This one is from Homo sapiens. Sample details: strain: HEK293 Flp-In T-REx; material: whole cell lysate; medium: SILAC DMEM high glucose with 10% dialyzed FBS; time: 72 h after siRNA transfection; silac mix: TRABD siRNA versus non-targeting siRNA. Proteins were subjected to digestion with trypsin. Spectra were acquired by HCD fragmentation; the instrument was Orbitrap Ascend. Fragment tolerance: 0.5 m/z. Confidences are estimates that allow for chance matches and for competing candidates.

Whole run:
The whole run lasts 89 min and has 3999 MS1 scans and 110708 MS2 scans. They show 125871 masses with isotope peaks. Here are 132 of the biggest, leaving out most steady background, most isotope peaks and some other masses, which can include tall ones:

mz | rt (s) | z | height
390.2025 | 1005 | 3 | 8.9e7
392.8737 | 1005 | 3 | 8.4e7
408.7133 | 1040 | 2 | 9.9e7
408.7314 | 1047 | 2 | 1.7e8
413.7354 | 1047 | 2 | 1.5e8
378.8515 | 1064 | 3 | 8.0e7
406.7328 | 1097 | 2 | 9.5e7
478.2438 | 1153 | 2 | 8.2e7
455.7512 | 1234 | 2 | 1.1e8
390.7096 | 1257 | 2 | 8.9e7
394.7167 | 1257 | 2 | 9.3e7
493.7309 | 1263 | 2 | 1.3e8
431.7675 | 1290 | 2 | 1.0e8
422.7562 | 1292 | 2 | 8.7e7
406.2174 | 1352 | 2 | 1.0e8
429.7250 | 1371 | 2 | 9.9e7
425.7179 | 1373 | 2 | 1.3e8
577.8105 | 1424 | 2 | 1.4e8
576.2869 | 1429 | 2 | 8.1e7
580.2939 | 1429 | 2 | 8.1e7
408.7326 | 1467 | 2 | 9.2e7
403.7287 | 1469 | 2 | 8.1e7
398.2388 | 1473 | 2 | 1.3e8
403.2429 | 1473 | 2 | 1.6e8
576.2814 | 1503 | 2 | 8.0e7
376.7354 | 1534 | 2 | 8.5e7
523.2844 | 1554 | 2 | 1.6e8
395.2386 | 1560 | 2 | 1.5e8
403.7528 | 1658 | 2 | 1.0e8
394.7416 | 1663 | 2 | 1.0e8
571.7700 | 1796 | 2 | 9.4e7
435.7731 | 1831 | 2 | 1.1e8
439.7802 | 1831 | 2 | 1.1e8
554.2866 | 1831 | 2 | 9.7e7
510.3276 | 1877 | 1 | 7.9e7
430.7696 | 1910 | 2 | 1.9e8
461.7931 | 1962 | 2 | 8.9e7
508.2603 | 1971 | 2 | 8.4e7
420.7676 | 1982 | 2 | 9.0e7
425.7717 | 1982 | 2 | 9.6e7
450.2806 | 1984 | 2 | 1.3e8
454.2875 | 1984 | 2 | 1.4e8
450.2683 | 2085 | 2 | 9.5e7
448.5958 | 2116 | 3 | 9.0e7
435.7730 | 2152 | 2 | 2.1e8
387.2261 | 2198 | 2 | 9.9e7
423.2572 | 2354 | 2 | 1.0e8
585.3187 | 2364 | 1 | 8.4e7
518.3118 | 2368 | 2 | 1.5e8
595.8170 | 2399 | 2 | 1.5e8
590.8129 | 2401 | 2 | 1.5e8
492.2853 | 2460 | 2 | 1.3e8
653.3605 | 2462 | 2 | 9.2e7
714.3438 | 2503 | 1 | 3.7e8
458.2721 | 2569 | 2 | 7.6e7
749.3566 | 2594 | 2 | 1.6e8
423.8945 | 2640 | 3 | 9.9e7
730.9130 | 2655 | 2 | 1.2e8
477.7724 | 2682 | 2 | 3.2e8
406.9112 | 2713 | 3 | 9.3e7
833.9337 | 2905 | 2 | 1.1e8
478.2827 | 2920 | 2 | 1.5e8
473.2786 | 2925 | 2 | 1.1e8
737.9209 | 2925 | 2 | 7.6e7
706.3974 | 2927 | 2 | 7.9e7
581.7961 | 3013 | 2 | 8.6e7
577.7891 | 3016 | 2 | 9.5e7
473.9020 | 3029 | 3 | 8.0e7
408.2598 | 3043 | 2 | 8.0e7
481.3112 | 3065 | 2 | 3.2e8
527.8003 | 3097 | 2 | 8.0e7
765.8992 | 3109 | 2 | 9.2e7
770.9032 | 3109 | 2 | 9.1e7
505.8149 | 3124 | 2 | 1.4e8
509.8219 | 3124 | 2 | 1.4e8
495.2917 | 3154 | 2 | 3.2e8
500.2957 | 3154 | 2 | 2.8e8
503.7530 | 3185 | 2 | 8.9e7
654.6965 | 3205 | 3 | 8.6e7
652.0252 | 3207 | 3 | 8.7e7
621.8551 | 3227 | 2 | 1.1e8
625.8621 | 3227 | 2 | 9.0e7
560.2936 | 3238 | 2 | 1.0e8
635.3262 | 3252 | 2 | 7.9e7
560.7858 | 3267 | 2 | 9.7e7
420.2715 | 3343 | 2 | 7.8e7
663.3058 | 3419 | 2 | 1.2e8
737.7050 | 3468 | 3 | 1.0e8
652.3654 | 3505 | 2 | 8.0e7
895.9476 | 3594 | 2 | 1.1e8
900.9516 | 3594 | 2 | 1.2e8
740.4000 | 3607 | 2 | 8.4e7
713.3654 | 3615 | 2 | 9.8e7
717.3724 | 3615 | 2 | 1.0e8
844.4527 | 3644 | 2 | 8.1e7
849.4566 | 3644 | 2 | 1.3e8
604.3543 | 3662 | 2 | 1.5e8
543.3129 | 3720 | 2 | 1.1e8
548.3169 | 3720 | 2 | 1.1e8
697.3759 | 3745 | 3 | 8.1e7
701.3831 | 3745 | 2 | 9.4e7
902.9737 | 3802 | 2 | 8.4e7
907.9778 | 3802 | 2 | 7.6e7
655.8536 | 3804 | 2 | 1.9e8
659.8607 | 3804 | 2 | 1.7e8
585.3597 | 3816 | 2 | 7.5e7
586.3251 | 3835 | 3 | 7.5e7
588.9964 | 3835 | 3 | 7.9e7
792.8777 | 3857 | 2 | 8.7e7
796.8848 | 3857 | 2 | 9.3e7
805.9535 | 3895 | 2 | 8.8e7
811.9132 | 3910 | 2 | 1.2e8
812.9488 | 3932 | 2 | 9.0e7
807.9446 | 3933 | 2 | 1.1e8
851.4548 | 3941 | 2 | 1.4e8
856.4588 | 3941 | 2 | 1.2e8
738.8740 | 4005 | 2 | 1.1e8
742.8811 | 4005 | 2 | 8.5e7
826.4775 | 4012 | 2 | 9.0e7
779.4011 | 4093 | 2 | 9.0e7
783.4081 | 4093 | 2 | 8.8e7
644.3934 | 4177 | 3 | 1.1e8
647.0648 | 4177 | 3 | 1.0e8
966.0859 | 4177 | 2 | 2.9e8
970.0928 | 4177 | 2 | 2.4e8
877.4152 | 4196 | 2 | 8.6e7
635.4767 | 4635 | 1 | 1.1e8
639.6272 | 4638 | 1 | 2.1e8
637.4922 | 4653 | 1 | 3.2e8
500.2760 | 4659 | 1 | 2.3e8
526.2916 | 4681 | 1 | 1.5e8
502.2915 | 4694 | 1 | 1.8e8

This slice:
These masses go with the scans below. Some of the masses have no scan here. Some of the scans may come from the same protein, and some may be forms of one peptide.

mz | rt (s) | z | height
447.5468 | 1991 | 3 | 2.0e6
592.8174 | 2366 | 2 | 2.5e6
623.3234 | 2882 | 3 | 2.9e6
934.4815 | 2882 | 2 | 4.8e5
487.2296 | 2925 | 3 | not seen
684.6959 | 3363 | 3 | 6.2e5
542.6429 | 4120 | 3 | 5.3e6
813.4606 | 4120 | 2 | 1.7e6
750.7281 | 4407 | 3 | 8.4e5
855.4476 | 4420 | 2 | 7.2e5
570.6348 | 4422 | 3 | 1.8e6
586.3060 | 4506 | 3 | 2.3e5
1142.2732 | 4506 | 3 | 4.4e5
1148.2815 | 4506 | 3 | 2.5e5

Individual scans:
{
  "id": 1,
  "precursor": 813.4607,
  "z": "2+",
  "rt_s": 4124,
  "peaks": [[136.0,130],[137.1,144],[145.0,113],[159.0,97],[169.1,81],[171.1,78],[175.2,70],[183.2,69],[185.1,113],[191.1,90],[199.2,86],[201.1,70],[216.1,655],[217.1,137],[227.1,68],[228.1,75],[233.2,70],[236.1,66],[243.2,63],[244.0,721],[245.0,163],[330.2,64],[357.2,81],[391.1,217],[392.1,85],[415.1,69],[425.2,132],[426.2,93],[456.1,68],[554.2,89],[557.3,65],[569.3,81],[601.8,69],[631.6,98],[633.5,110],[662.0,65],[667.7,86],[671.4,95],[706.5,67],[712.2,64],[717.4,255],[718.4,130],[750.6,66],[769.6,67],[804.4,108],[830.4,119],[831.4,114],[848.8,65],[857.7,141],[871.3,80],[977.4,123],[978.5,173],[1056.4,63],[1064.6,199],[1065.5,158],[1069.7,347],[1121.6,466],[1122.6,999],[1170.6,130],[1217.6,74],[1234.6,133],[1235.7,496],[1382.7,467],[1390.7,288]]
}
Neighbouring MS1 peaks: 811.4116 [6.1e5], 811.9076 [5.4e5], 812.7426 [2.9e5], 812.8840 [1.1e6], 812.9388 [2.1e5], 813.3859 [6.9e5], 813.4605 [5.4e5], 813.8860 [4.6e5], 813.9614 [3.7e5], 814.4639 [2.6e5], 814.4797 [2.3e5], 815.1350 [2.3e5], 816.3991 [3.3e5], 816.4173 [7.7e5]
Matched peaks:
| m/z | ion |
|---|---|
| 185.1 | y1 +R[Label:13C(6)15N(4)] |
| 671.4 | y5 |
| 857.7 | y6 +W |
| 1069.7 | y8 +PD |
| 1170.6 | y9 +T |
| 667.7 | y10++ +Y |
| 1390.7 | y11 +G |
| 236.1 | b2 +K[Label:13C(6)15N(2)]V |
| 456.1 | b4 +GY |
| 557.3 | b5 +T |
| 769.6 | b7 +PD |
| 804.4 | parent-H2O++ |
| 136.0 | immonium Y |
| 159.0 | immonium W |
Leading candidate: K[Label:13C(6)15N(2)]VGYTPDWIFLLR[Label:13C(6)15N(4)]
Match confidence: 0.85
Close rivals: anything else, probability 0.15
Protein: Clathrin heavy chain 1 (CLTC, Q00610) (or a close relative)

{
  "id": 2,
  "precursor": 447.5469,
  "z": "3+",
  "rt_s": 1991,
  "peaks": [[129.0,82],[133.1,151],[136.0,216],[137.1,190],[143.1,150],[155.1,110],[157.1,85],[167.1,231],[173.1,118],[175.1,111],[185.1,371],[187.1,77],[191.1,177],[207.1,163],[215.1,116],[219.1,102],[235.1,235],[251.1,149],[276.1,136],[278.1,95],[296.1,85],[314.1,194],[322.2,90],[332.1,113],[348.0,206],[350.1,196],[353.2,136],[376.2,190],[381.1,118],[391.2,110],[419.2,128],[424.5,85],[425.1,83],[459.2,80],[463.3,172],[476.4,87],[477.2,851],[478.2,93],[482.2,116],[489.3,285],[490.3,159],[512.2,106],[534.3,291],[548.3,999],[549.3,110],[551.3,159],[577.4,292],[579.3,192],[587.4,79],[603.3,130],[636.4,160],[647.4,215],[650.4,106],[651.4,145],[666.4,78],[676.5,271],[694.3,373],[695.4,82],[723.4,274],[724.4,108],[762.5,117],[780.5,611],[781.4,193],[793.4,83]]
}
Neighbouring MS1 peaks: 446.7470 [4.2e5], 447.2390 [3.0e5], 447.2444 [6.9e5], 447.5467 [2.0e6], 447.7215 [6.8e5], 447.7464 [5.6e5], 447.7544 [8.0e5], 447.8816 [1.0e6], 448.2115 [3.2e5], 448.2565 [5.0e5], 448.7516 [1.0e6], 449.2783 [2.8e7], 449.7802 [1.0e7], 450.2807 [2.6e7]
Matched peaks:
| m/z | ion |
|---|---|
| 314.1 | y2 +ER[Label:13C(6)15N(4)] |
| 477.2 | y3 +Y |
| 548.3 | y4 +A |
| 647.4 | y5 +V |
| 350.1 | b3 +DPH |
| 463.3 | b4 +L |
| 534.3 | b5 +A |
| 694.3 | b6 +C[Carbamidomethyl] |
| 348.0 | b6++ |
| 793.4 | b7 +V |
| 167.1 | y1-H2O |
| 459.2 | y3-H2O |
| 332.1 | b3-H2O |
| 322.2 | a3 |
| 666.4 | a6 |
| 185.1 | y1 or a2 |
| 136.0 | immonium Y |
| 478.2 | y3 isotope |
| 549.3 | y4 isotope |
| 695.4 | b6 isotope |
Leading candidate: DPHLAC[Carbamidomethyl]VAYER[Label:13C(6)15N(4)]
Match confidence: 0.99
Protein: Clathrin heavy chain 1 (CLTC, Q00610) (or a close relative)

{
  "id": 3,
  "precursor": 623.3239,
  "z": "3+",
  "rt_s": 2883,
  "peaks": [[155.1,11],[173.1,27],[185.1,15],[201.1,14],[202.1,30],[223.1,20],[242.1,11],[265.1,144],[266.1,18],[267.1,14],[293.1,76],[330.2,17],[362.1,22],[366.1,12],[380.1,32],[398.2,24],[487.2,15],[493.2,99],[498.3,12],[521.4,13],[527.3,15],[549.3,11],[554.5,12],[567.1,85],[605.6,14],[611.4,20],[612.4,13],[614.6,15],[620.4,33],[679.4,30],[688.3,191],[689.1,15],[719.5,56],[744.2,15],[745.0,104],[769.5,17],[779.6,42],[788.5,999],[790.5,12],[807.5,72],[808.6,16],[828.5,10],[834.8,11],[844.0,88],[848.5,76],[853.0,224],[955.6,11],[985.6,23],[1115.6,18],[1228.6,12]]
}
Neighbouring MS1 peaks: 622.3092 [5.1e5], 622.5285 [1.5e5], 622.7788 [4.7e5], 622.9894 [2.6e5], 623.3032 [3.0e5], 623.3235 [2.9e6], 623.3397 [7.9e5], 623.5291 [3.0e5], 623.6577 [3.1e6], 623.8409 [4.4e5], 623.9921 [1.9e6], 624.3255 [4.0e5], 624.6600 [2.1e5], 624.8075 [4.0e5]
Matched peaks:
| m/z | ion |
|---|---|
| 611.4 | y5 |
| 807.5 | y7 +PV |
| 567.1 | y9++ +C[Carbamidomethyl]R[Label:13C(6)15N(4)] |
| 688.3 | y11++ +EL |
| 745.0 | y12++ +L |
| 788.5 | y13++ +S |
| 853.0 | y14++ +E |
| 293.1 | b2 +YE |
| 380.1 | b3 +S |
| 493.2 | b4 +L |
| 679.4 | y11-H2O++ |
| 779.6 | y13-H2O++ |
| 844.0 | y14-H2O++ |
| 362.1 | b3-H2O |
| 620.4 | b10-H2O++ |
| 265.1 | a2 |
| 808.6 | y7 isotope |
Leading candidate: YESLELC[Carbamidomethyl]R[Label:13C(6)15N(4)]PVLQQGR[Label:13C(6)15N(4)]
Match confidence: 0.99
Protein: Clathrin heavy chain 1 (CLTC, Q00610)

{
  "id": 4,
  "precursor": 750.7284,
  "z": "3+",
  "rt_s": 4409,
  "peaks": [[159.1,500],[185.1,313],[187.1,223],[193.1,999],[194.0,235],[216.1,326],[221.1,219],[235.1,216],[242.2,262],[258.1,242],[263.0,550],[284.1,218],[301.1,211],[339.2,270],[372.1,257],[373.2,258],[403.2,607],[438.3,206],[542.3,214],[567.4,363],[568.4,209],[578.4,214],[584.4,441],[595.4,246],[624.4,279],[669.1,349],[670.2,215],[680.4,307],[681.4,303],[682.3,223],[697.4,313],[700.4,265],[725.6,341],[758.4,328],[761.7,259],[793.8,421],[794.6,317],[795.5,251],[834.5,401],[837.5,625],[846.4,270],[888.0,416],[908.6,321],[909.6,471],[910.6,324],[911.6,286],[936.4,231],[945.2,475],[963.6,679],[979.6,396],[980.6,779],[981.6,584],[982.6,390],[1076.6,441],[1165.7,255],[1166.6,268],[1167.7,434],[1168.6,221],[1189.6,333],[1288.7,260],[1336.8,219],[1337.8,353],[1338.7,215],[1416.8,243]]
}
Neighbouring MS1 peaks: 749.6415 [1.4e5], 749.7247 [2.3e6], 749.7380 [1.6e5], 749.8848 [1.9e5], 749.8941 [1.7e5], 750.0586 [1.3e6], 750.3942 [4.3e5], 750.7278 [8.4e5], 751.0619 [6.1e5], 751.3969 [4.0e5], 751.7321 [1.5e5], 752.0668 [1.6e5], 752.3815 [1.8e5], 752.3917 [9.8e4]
Matched peaks:
| m/z | ion |
|---|---|
| 185.1 | y1 +R[Label:13C(6)15N(4)] |
| 584.4 | y5 |
| 697.4 | y6 +I |
| 834.5 | y7 +H |
| 963.6 | y8 +E |
| 1076.6 | y9 +I |
| 1189.6 | y10 +L |
| 595.4 | y10++ |
| 1288.7 | y11 +V |
| 758.4 | y13++ +VQ |
| 793.8 | y14++ +A |
| 837.5 | y15++ +S |
| 888.0 | y16++ +T |
| 945.2 | y17++ +N |
| 263.0 | b2 +FD |
| 235.1 | a2 |
| 1416.8 | y12 or b13 |
Leading candidate: FDVNTSAVQVLIEHIGNLDR[Label:13C(6)15N(4)]
Match confidence: 0.99
Protein: Clathrin heavy chain 1 (CLTC, Q00610)

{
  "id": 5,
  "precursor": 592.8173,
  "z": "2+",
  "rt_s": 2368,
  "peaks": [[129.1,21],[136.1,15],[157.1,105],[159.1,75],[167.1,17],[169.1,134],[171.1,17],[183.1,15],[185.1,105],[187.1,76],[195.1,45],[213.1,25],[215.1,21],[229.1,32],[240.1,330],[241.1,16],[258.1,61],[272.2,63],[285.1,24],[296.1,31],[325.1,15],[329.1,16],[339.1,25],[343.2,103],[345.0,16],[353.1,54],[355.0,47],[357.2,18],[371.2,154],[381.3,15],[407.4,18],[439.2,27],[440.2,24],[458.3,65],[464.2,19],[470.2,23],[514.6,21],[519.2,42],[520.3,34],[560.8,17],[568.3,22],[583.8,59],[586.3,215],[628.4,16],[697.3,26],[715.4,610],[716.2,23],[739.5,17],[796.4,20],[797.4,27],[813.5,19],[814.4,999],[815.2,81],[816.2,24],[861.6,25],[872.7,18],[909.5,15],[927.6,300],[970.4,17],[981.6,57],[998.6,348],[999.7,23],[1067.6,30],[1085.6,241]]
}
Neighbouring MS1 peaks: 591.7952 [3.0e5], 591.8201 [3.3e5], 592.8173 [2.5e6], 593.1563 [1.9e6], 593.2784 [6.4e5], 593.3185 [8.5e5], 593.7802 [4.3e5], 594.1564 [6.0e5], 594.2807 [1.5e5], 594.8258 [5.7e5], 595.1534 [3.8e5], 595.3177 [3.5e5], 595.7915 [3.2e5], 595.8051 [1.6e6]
Matched peaks:
| m/z | ion |
|---|---|
| 185.1 | y1 +R[Label:13C(6)15N(4)] |
| 458.3 | y3 +SW |
| 586.3 | y4 +Q |
| 715.4 | y5 +E |
| 814.4 | y6 +V |
| 927.6 | y7 +I |
| 998.6 | y8 +A |
| 1085.6 | y9 +S |
| 187.1 | b2 +VS |
| 258.1 | b3 +A |
| 470.2 | b5 +IV |
| 568.3 | y4-H2O |
| 697.3 | y5-H2O |
| 981.6 | y8-NH3 |
| 1067.6 | y9-H2O |
| 169.1 | b2-H2O |
| 240.1 | b3-H2O |
| 343.2 | a4 |
| 371.2 | y2 or b4 |
| 583.8 | parent-H2O++ |
| 716.2 | y5 isotope |
| 999.7 | y8 isotope |
Leading candidate: VSAIVEQSWR[Label:13C(6)15N(4)]
Match confidence: 0.99
Protein: Ubiquitin-conjugating enzyme E2 A (UBE2A, P49459)

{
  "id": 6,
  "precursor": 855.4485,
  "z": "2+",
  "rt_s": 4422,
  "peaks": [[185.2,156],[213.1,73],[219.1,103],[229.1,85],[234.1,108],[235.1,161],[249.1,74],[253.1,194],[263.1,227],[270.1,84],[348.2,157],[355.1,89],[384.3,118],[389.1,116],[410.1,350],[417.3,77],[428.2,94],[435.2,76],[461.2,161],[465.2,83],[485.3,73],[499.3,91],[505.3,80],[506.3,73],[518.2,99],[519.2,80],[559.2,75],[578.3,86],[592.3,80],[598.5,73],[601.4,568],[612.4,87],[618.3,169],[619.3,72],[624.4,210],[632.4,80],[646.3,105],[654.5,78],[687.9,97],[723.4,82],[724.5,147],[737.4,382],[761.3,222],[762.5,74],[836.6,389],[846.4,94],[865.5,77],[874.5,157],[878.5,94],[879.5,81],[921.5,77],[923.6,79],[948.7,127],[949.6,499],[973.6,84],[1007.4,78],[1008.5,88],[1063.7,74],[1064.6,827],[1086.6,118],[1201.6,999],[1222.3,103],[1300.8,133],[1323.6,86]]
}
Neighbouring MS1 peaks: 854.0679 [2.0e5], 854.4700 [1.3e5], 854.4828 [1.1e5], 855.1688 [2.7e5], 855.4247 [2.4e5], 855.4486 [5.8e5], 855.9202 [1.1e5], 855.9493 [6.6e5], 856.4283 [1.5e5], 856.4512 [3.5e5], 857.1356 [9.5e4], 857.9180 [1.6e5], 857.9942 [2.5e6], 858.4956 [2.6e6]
Matched peaks:
| m/z | ion |
|---|---|
| 185.2 | y1 +R[Label:13C(6)15N(4)] |
| 348.2 | y2 +Y |
| 461.2 | y3 +L |
| 624.4 | y4 +Y |
| 737.4 | y5 +L |
| 836.6 | y6 +V |
| 949.6 | y7 +L |
| 1064.6 | y8 +D |
| 1201.6 | y9 +H |
| 601.4 | y9++ |
| 1300.8 | y10 +V |
| 724.5 | y11++ +F |
| 263.1 | b2 +FD |
| 410.1 | b3 +F |
| 646.3 | b5 +VH |
| 761.3 | b6 +D |
| 874.5 | b7 +L |
| 973.6 | b8 +V |
| 1086.6 | b9 +L |
| 235.1 | a2 |
| 618.3 | a5 |
| 762.5 | b6 isotope |
Leading candidate: FDFVHDLVLYLYR[Label:13C(6)15N(4)]
Match confidence: 0.99
Protein: Clathrin heavy chain 1 (CLTC, Q00610)

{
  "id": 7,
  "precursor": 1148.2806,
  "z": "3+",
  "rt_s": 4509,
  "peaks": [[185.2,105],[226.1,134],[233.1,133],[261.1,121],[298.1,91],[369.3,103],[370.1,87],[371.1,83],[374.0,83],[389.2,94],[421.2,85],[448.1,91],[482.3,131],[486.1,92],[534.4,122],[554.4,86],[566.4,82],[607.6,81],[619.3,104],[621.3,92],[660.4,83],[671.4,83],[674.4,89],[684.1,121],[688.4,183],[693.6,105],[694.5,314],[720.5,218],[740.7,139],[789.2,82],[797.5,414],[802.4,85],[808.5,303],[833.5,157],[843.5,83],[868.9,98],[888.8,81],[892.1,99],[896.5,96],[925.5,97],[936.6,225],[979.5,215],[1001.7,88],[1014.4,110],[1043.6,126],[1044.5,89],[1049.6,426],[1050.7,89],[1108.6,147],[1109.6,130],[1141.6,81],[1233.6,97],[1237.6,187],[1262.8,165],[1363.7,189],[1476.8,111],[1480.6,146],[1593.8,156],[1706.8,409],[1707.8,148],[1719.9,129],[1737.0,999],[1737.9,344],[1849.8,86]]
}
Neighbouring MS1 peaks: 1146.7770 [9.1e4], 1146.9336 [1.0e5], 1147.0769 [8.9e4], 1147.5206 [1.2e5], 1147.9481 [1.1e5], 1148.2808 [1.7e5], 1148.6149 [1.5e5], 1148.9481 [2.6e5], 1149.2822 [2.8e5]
Matched peaks:
| m/z | ion |
|---|---|
| 185.2 | y1 +R[Label:13C(6)15N(4)] |
| 298.1 | y2 +L |
| 369.3 | y3 +A |
| 482.3 | y4 +L |
| 694.5 | y6 +PD |
| 808.5 | y7 +N |
| 936.6 | y8 +Q |
| 1049.6 | y9 +L |
| 1262.8 | y11 +NV |
| 1363.7 | y12 +T |
| 1476.8 | y13 +I |
| 1737.0 | y15 +PY |
| 868.9 | y15++ |
| 925.5 | y16++ +I |
| 421.2 | b4 |
| 534.4 | b5 +L |
| 621.3 | b6 +S |
| 720.5 | b7 +V |
| 979.5 | b9 +C[Carbamidomethyl]V |
| 1108.6 | b10 +E |
| 1237.6 | b11 +E |
| 619.3 | b11++ |
| 684.1 | b12++ +E |
| 1480.6 | b13 +N |
| 1593.8 | b14 +I |
| 797.5 | b14++ |
| 1706.8 | b15 +I |
| 1050.7 | y9 isotope |
| 1109.6 | b10 isotope |
| 1707.8 | b15 isotope |
| 1737.9 | y15 isotope |
Leading candidate: K[Label:13C(6)15N(2)]GQVLSVC[Carbamidomethyl]VEEENIIPYITNVLQNPDLALR[Label:13C(6)15N(4)]
Match confidence: 0.99
Protein: Clathrin heavy chain 1 (CLTC, Q00610)

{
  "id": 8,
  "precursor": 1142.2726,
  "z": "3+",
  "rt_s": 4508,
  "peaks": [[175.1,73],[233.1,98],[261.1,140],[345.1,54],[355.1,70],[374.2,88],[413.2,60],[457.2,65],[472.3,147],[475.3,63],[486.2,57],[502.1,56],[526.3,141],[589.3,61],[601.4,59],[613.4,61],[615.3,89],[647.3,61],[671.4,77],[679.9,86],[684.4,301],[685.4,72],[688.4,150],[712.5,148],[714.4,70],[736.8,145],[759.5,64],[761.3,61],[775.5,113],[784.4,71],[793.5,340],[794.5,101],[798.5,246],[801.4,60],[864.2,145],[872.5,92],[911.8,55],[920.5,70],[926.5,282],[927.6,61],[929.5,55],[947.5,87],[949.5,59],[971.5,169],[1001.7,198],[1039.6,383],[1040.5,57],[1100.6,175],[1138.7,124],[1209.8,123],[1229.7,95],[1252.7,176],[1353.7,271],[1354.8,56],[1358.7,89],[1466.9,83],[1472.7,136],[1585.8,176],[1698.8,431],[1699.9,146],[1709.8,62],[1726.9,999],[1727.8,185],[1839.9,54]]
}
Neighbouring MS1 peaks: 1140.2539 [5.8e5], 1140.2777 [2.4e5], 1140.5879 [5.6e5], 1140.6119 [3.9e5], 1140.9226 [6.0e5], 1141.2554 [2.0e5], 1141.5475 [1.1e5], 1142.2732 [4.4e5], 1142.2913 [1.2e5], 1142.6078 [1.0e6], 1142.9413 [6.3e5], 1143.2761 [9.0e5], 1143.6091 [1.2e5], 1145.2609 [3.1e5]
Matched peaks:
| m/z | ion |
|---|---|
| 175.1 | y1 +R |
| 472.3 | y4 +LAL |
| 684.4 | y6 +PD |
| 798.5 | y7 +N |
| 926.5 | y8 +Q |
| 1039.6 | y9 +L |
| 1138.7 | y10 +V |
| 1252.7 | y11 +N |
| 1353.7 | y12 +T |
| 1466.9 | y13 +I |
| 1726.9 | y15 +PY |
| 864.2 | y15++ |
| 1839.9 | y16 +I |
| 920.5 | y16++ |
| 413.2 | b4 |
| 526.3 | b5 +L |
| 613.4 | b6 +S |
| 712.5 | b7 +V |
| 872.5 | b8 +C[Carbamidomethyl] |
| 971.5 | b9 +V |
| 486.2 | b9++ |
| 1100.6 | b10 +E |
| 1229.7 | b11 +E |
| 615.3 | b11++ |
| 1358.7 | b12 +E |
| 679.9 | b12++ |
| 1472.7 | b13 +N |
| 736.8 | b13++ |
| 1585.8 | b14 +I |
| 793.5 | b14++ |
| 1698.8 | b15 +I |
| 1709.8 | y15-NH3 |
| 685.4 | y6 isotope |
| 927.6 | y8 isotope |
| 1040.5 | y9 isotope |
| 1354.8 | y12 isotope |
| 1699.9 | b15 isotope |
| 1727.8 | y15 isotope |
Leading candidate: KGQVLSVC[Carbamidomethyl]VEEENIIPYITNVLQNPDLALR
Match confidence: 0.99
Protein: Clathrin heavy chain 1 (CLTC, Q00610)

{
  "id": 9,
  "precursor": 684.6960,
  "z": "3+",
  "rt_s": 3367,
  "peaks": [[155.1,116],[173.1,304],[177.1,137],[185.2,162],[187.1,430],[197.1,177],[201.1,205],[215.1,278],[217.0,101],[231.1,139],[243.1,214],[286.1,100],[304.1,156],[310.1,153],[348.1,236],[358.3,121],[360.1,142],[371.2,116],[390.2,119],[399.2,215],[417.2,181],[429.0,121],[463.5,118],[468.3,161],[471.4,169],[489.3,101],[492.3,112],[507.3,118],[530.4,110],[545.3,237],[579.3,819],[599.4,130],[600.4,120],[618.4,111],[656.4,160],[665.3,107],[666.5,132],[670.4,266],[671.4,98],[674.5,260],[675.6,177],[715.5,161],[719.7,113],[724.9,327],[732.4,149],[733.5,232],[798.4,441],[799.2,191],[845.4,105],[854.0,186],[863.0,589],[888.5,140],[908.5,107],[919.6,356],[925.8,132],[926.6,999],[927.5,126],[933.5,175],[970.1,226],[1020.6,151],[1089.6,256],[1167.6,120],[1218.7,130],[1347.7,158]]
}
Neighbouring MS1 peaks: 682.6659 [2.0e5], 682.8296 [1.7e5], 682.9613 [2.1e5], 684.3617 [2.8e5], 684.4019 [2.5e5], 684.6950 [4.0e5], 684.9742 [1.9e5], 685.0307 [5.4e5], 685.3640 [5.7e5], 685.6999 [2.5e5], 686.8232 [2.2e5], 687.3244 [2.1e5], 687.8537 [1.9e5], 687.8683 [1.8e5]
Matched peaks:
| m/z | ion |
|---|---|
| 185.2 | y1 +R[Label:13C(6)15N(4)] |
| 579.3 | y5 |
| 715.5 | y6 +K[Label:13C(6)15N(2)] |
| 926.6 | y8 +PN |
| 1089.6 | y9 +Y |
| 545.3 | y9++ |
| 1218.7 | y10 +E |
| 1347.7 | y11 +E |
| 674.5 | y11++ |
| 724.9 | y12++ +T |
| 798.4 | y13++ +F |
| 863.0 | y14++ +E |
| 919.6 | y15++ +I |
| 970.1 | y16++ +T |
| 215.1 | b2 +LT |
| 197.1 | b2-H2O |
| 310.1 | b3-H2O |
| 187.1 | a2 |
| 927.5 | y8 isotope |
Leading candidate: LTIEFTEEYPNK[Label:13C(6)15N(2)]PPTVR[Label:13C(6)15N(4)]
Match confidence: 0.99
Protein: Ubiquitin-conjugating enzyme E2 A (UBE2A, P49459)

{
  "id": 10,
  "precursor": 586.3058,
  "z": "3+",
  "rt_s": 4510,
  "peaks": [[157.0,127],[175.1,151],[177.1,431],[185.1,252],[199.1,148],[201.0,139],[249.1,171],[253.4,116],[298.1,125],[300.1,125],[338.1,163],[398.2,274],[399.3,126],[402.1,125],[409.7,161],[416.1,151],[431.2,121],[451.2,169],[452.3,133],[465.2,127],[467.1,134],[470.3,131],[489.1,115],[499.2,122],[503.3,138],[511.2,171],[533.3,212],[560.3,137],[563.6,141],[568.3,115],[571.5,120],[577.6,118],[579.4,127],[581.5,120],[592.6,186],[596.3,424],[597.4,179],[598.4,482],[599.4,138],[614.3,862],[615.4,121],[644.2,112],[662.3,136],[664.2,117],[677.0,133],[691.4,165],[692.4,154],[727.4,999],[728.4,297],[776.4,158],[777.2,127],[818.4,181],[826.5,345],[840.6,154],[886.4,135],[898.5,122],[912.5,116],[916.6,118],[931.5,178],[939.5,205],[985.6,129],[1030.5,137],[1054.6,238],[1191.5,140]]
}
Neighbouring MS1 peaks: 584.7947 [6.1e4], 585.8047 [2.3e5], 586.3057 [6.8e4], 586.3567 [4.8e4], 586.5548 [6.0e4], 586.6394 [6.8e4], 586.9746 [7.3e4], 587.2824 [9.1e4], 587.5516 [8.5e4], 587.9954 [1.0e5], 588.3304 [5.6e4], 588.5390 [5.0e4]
Matched peaks:
| m/z | ion |
|---|---|
| 175.1 | y1 +R |
| 338.1 | y2 +Y |
| 451.2 | y3 +L |
| 614.3 | y4 +Y |
| 727.4 | y5 +L |
| 826.5 | y6 +V |
| 939.5 | y7 +L |
| 470.3 | y7++ |
| 1054.6 | y8 +D |
| 431.2 | y10+++ +VH |
| 467.1 | b3 +[Carbamidomethyl]-FDF |
| 818.4 | b6 +VHD |
| 409.7 | b6++ |
| 931.5 | b7 +L |
| 1030.5 | b8 +V |
| 177.1 | a1 |
| 596.3 | y9++ or y4-H2O |
| 615.4 | y4 isotope |
| 728.4 | y5 isotope |
Leading candidate: [Carbamidomethyl]-FDFVHDLVLYLYR
Match confidence: 0.80
Close rivals: anything else, probability 0.20
Protein: Clathrin heavy chain 1 (CLTC, Q00610), if the peptide is right

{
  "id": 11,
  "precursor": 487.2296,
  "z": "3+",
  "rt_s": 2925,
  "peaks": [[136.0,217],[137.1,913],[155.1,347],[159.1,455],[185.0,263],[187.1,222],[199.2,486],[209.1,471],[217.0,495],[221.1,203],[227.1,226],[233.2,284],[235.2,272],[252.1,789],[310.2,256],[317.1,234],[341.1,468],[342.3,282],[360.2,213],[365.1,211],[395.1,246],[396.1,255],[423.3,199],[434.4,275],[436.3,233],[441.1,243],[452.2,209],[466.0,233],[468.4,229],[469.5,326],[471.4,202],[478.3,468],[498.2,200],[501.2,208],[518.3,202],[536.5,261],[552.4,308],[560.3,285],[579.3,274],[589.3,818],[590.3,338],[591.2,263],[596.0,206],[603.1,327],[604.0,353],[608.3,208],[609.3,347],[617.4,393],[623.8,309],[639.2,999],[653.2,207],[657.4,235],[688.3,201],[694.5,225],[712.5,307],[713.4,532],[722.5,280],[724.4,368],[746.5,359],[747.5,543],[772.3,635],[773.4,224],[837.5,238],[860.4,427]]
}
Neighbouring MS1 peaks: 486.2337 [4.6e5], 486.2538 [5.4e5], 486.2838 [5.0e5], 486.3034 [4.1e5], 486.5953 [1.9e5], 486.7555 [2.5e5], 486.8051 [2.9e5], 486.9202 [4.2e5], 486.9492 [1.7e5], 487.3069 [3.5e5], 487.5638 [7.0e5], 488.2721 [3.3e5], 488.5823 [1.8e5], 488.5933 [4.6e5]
Matched peaks:
| m/z | ion |
|---|---|
| 155.1 | y1 +K[Label:13C(6)15N(2)] |
| 341.1 | y2 +W |
| 589.3 | y4 +TF |
| 688.3 | y5 +V |
| 209.1 | b2 +AH |
| 310.2 | b3 +T |
| 221.1 | b4++ +M |
| 657.4 | b6 +TD |
| 772.3 | b7 +D |
| 436.3 | b8++ +V |
| 560.3 | b10++ +TF |
| 653.2 | b11++ +W |
| 137.1 | y1-H2O |
| 159.1 | immonium W |
| 590.3 | y4 isotope |
| 773.4 | b7 isotope |
Leading candidate: AHTMTDDVTFWK[Label:13C(6)15N(2)]
Match confidence: 0.99
Protein: Clathrin heavy chain 1 (CLTC, Q00610)

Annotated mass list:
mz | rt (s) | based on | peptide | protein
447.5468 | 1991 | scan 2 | DPHLAC[Carbamidomethyl]VAYER[Label:13C(6)15N(4)] | CLTC (or a close relative)
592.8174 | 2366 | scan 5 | VSAIVEQSWR[Label:13C(6)15N(4)] | UBE2A
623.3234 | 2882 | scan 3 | YESLELC[Carbamidomethyl]R[Label:13C(6)15N(4)]PVLQQGR[Label:13C(6)15N(4)] | CLTC
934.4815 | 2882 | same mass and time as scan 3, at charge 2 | YESLELC[Carbamidomethyl]R[Label:13C(6)15N(4)]PVLQQGR[Label:13C(6)15N(4)] | CLTC
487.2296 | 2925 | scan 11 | AHTMTDDVTFWK[Label:13C(6)15N(2)] | CLTC
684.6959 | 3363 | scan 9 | LTIEFTEEYPNK[Label:13C(6)15N(2)]PPTVR[Label:13C(6)15N(4)] | UBE2A
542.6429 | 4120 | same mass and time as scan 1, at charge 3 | K[Label:13C(6)15N(2)]VGYTPDWIFLLR[Label:13C(6)15N(4)] | CLTC (or a close relative)
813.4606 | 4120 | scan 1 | K[Label:13C(6)15N(2)]VGYTPDWIFLLR[Label:13C(6)15N(4)] | CLTC (or a close relative)
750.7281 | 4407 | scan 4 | FDVNTSAVQVLIEHIGNLDR[Label:13C(6)15N(4)] | CLTC
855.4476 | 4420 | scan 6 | FDFVHDLVLYLYR[Label:13C(6)15N(4)] | CLTC
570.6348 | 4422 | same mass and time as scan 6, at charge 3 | FDFVHDLVLYLYR[Label:13C(6)15N(4)] | CLTC
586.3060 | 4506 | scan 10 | [Carbamidomethyl]-FDFVHDLVLYLYR (uncertain) | CLTC, if the peptide is right
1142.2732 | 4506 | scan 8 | KGQVLSVC[Carbamidomethyl]VEEENIIPYITNVLQNPDLALR | CLTC
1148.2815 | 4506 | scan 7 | K[Label:13C(6)15N(2)]GQVLSVC[Carbamidomethyl]VEEENIIPYITNVLQNPDLALR[Label:13C(6)15N(4)] | CLTC

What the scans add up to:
- Scans 1, 2, 3, 4, 6, 7, 8 and 11: 7 peptides of Clathrin heavy chain 1 (CLTC, Q00610). These scans cover residues 101-112, 321-350, 430-444, 507-519, 781-793, 913-923 and 1075-1094 of its 1675 residues. 2 of the peptides could also come from a close relative. Scan 10 may belong here too.
- Scans 5 and 9: 2 peptides of Ubiquitin-conjugating enzyme E2 A (UBE2A, P49459). These scans cover residues 55-71 and 141-150 of its 152 residues.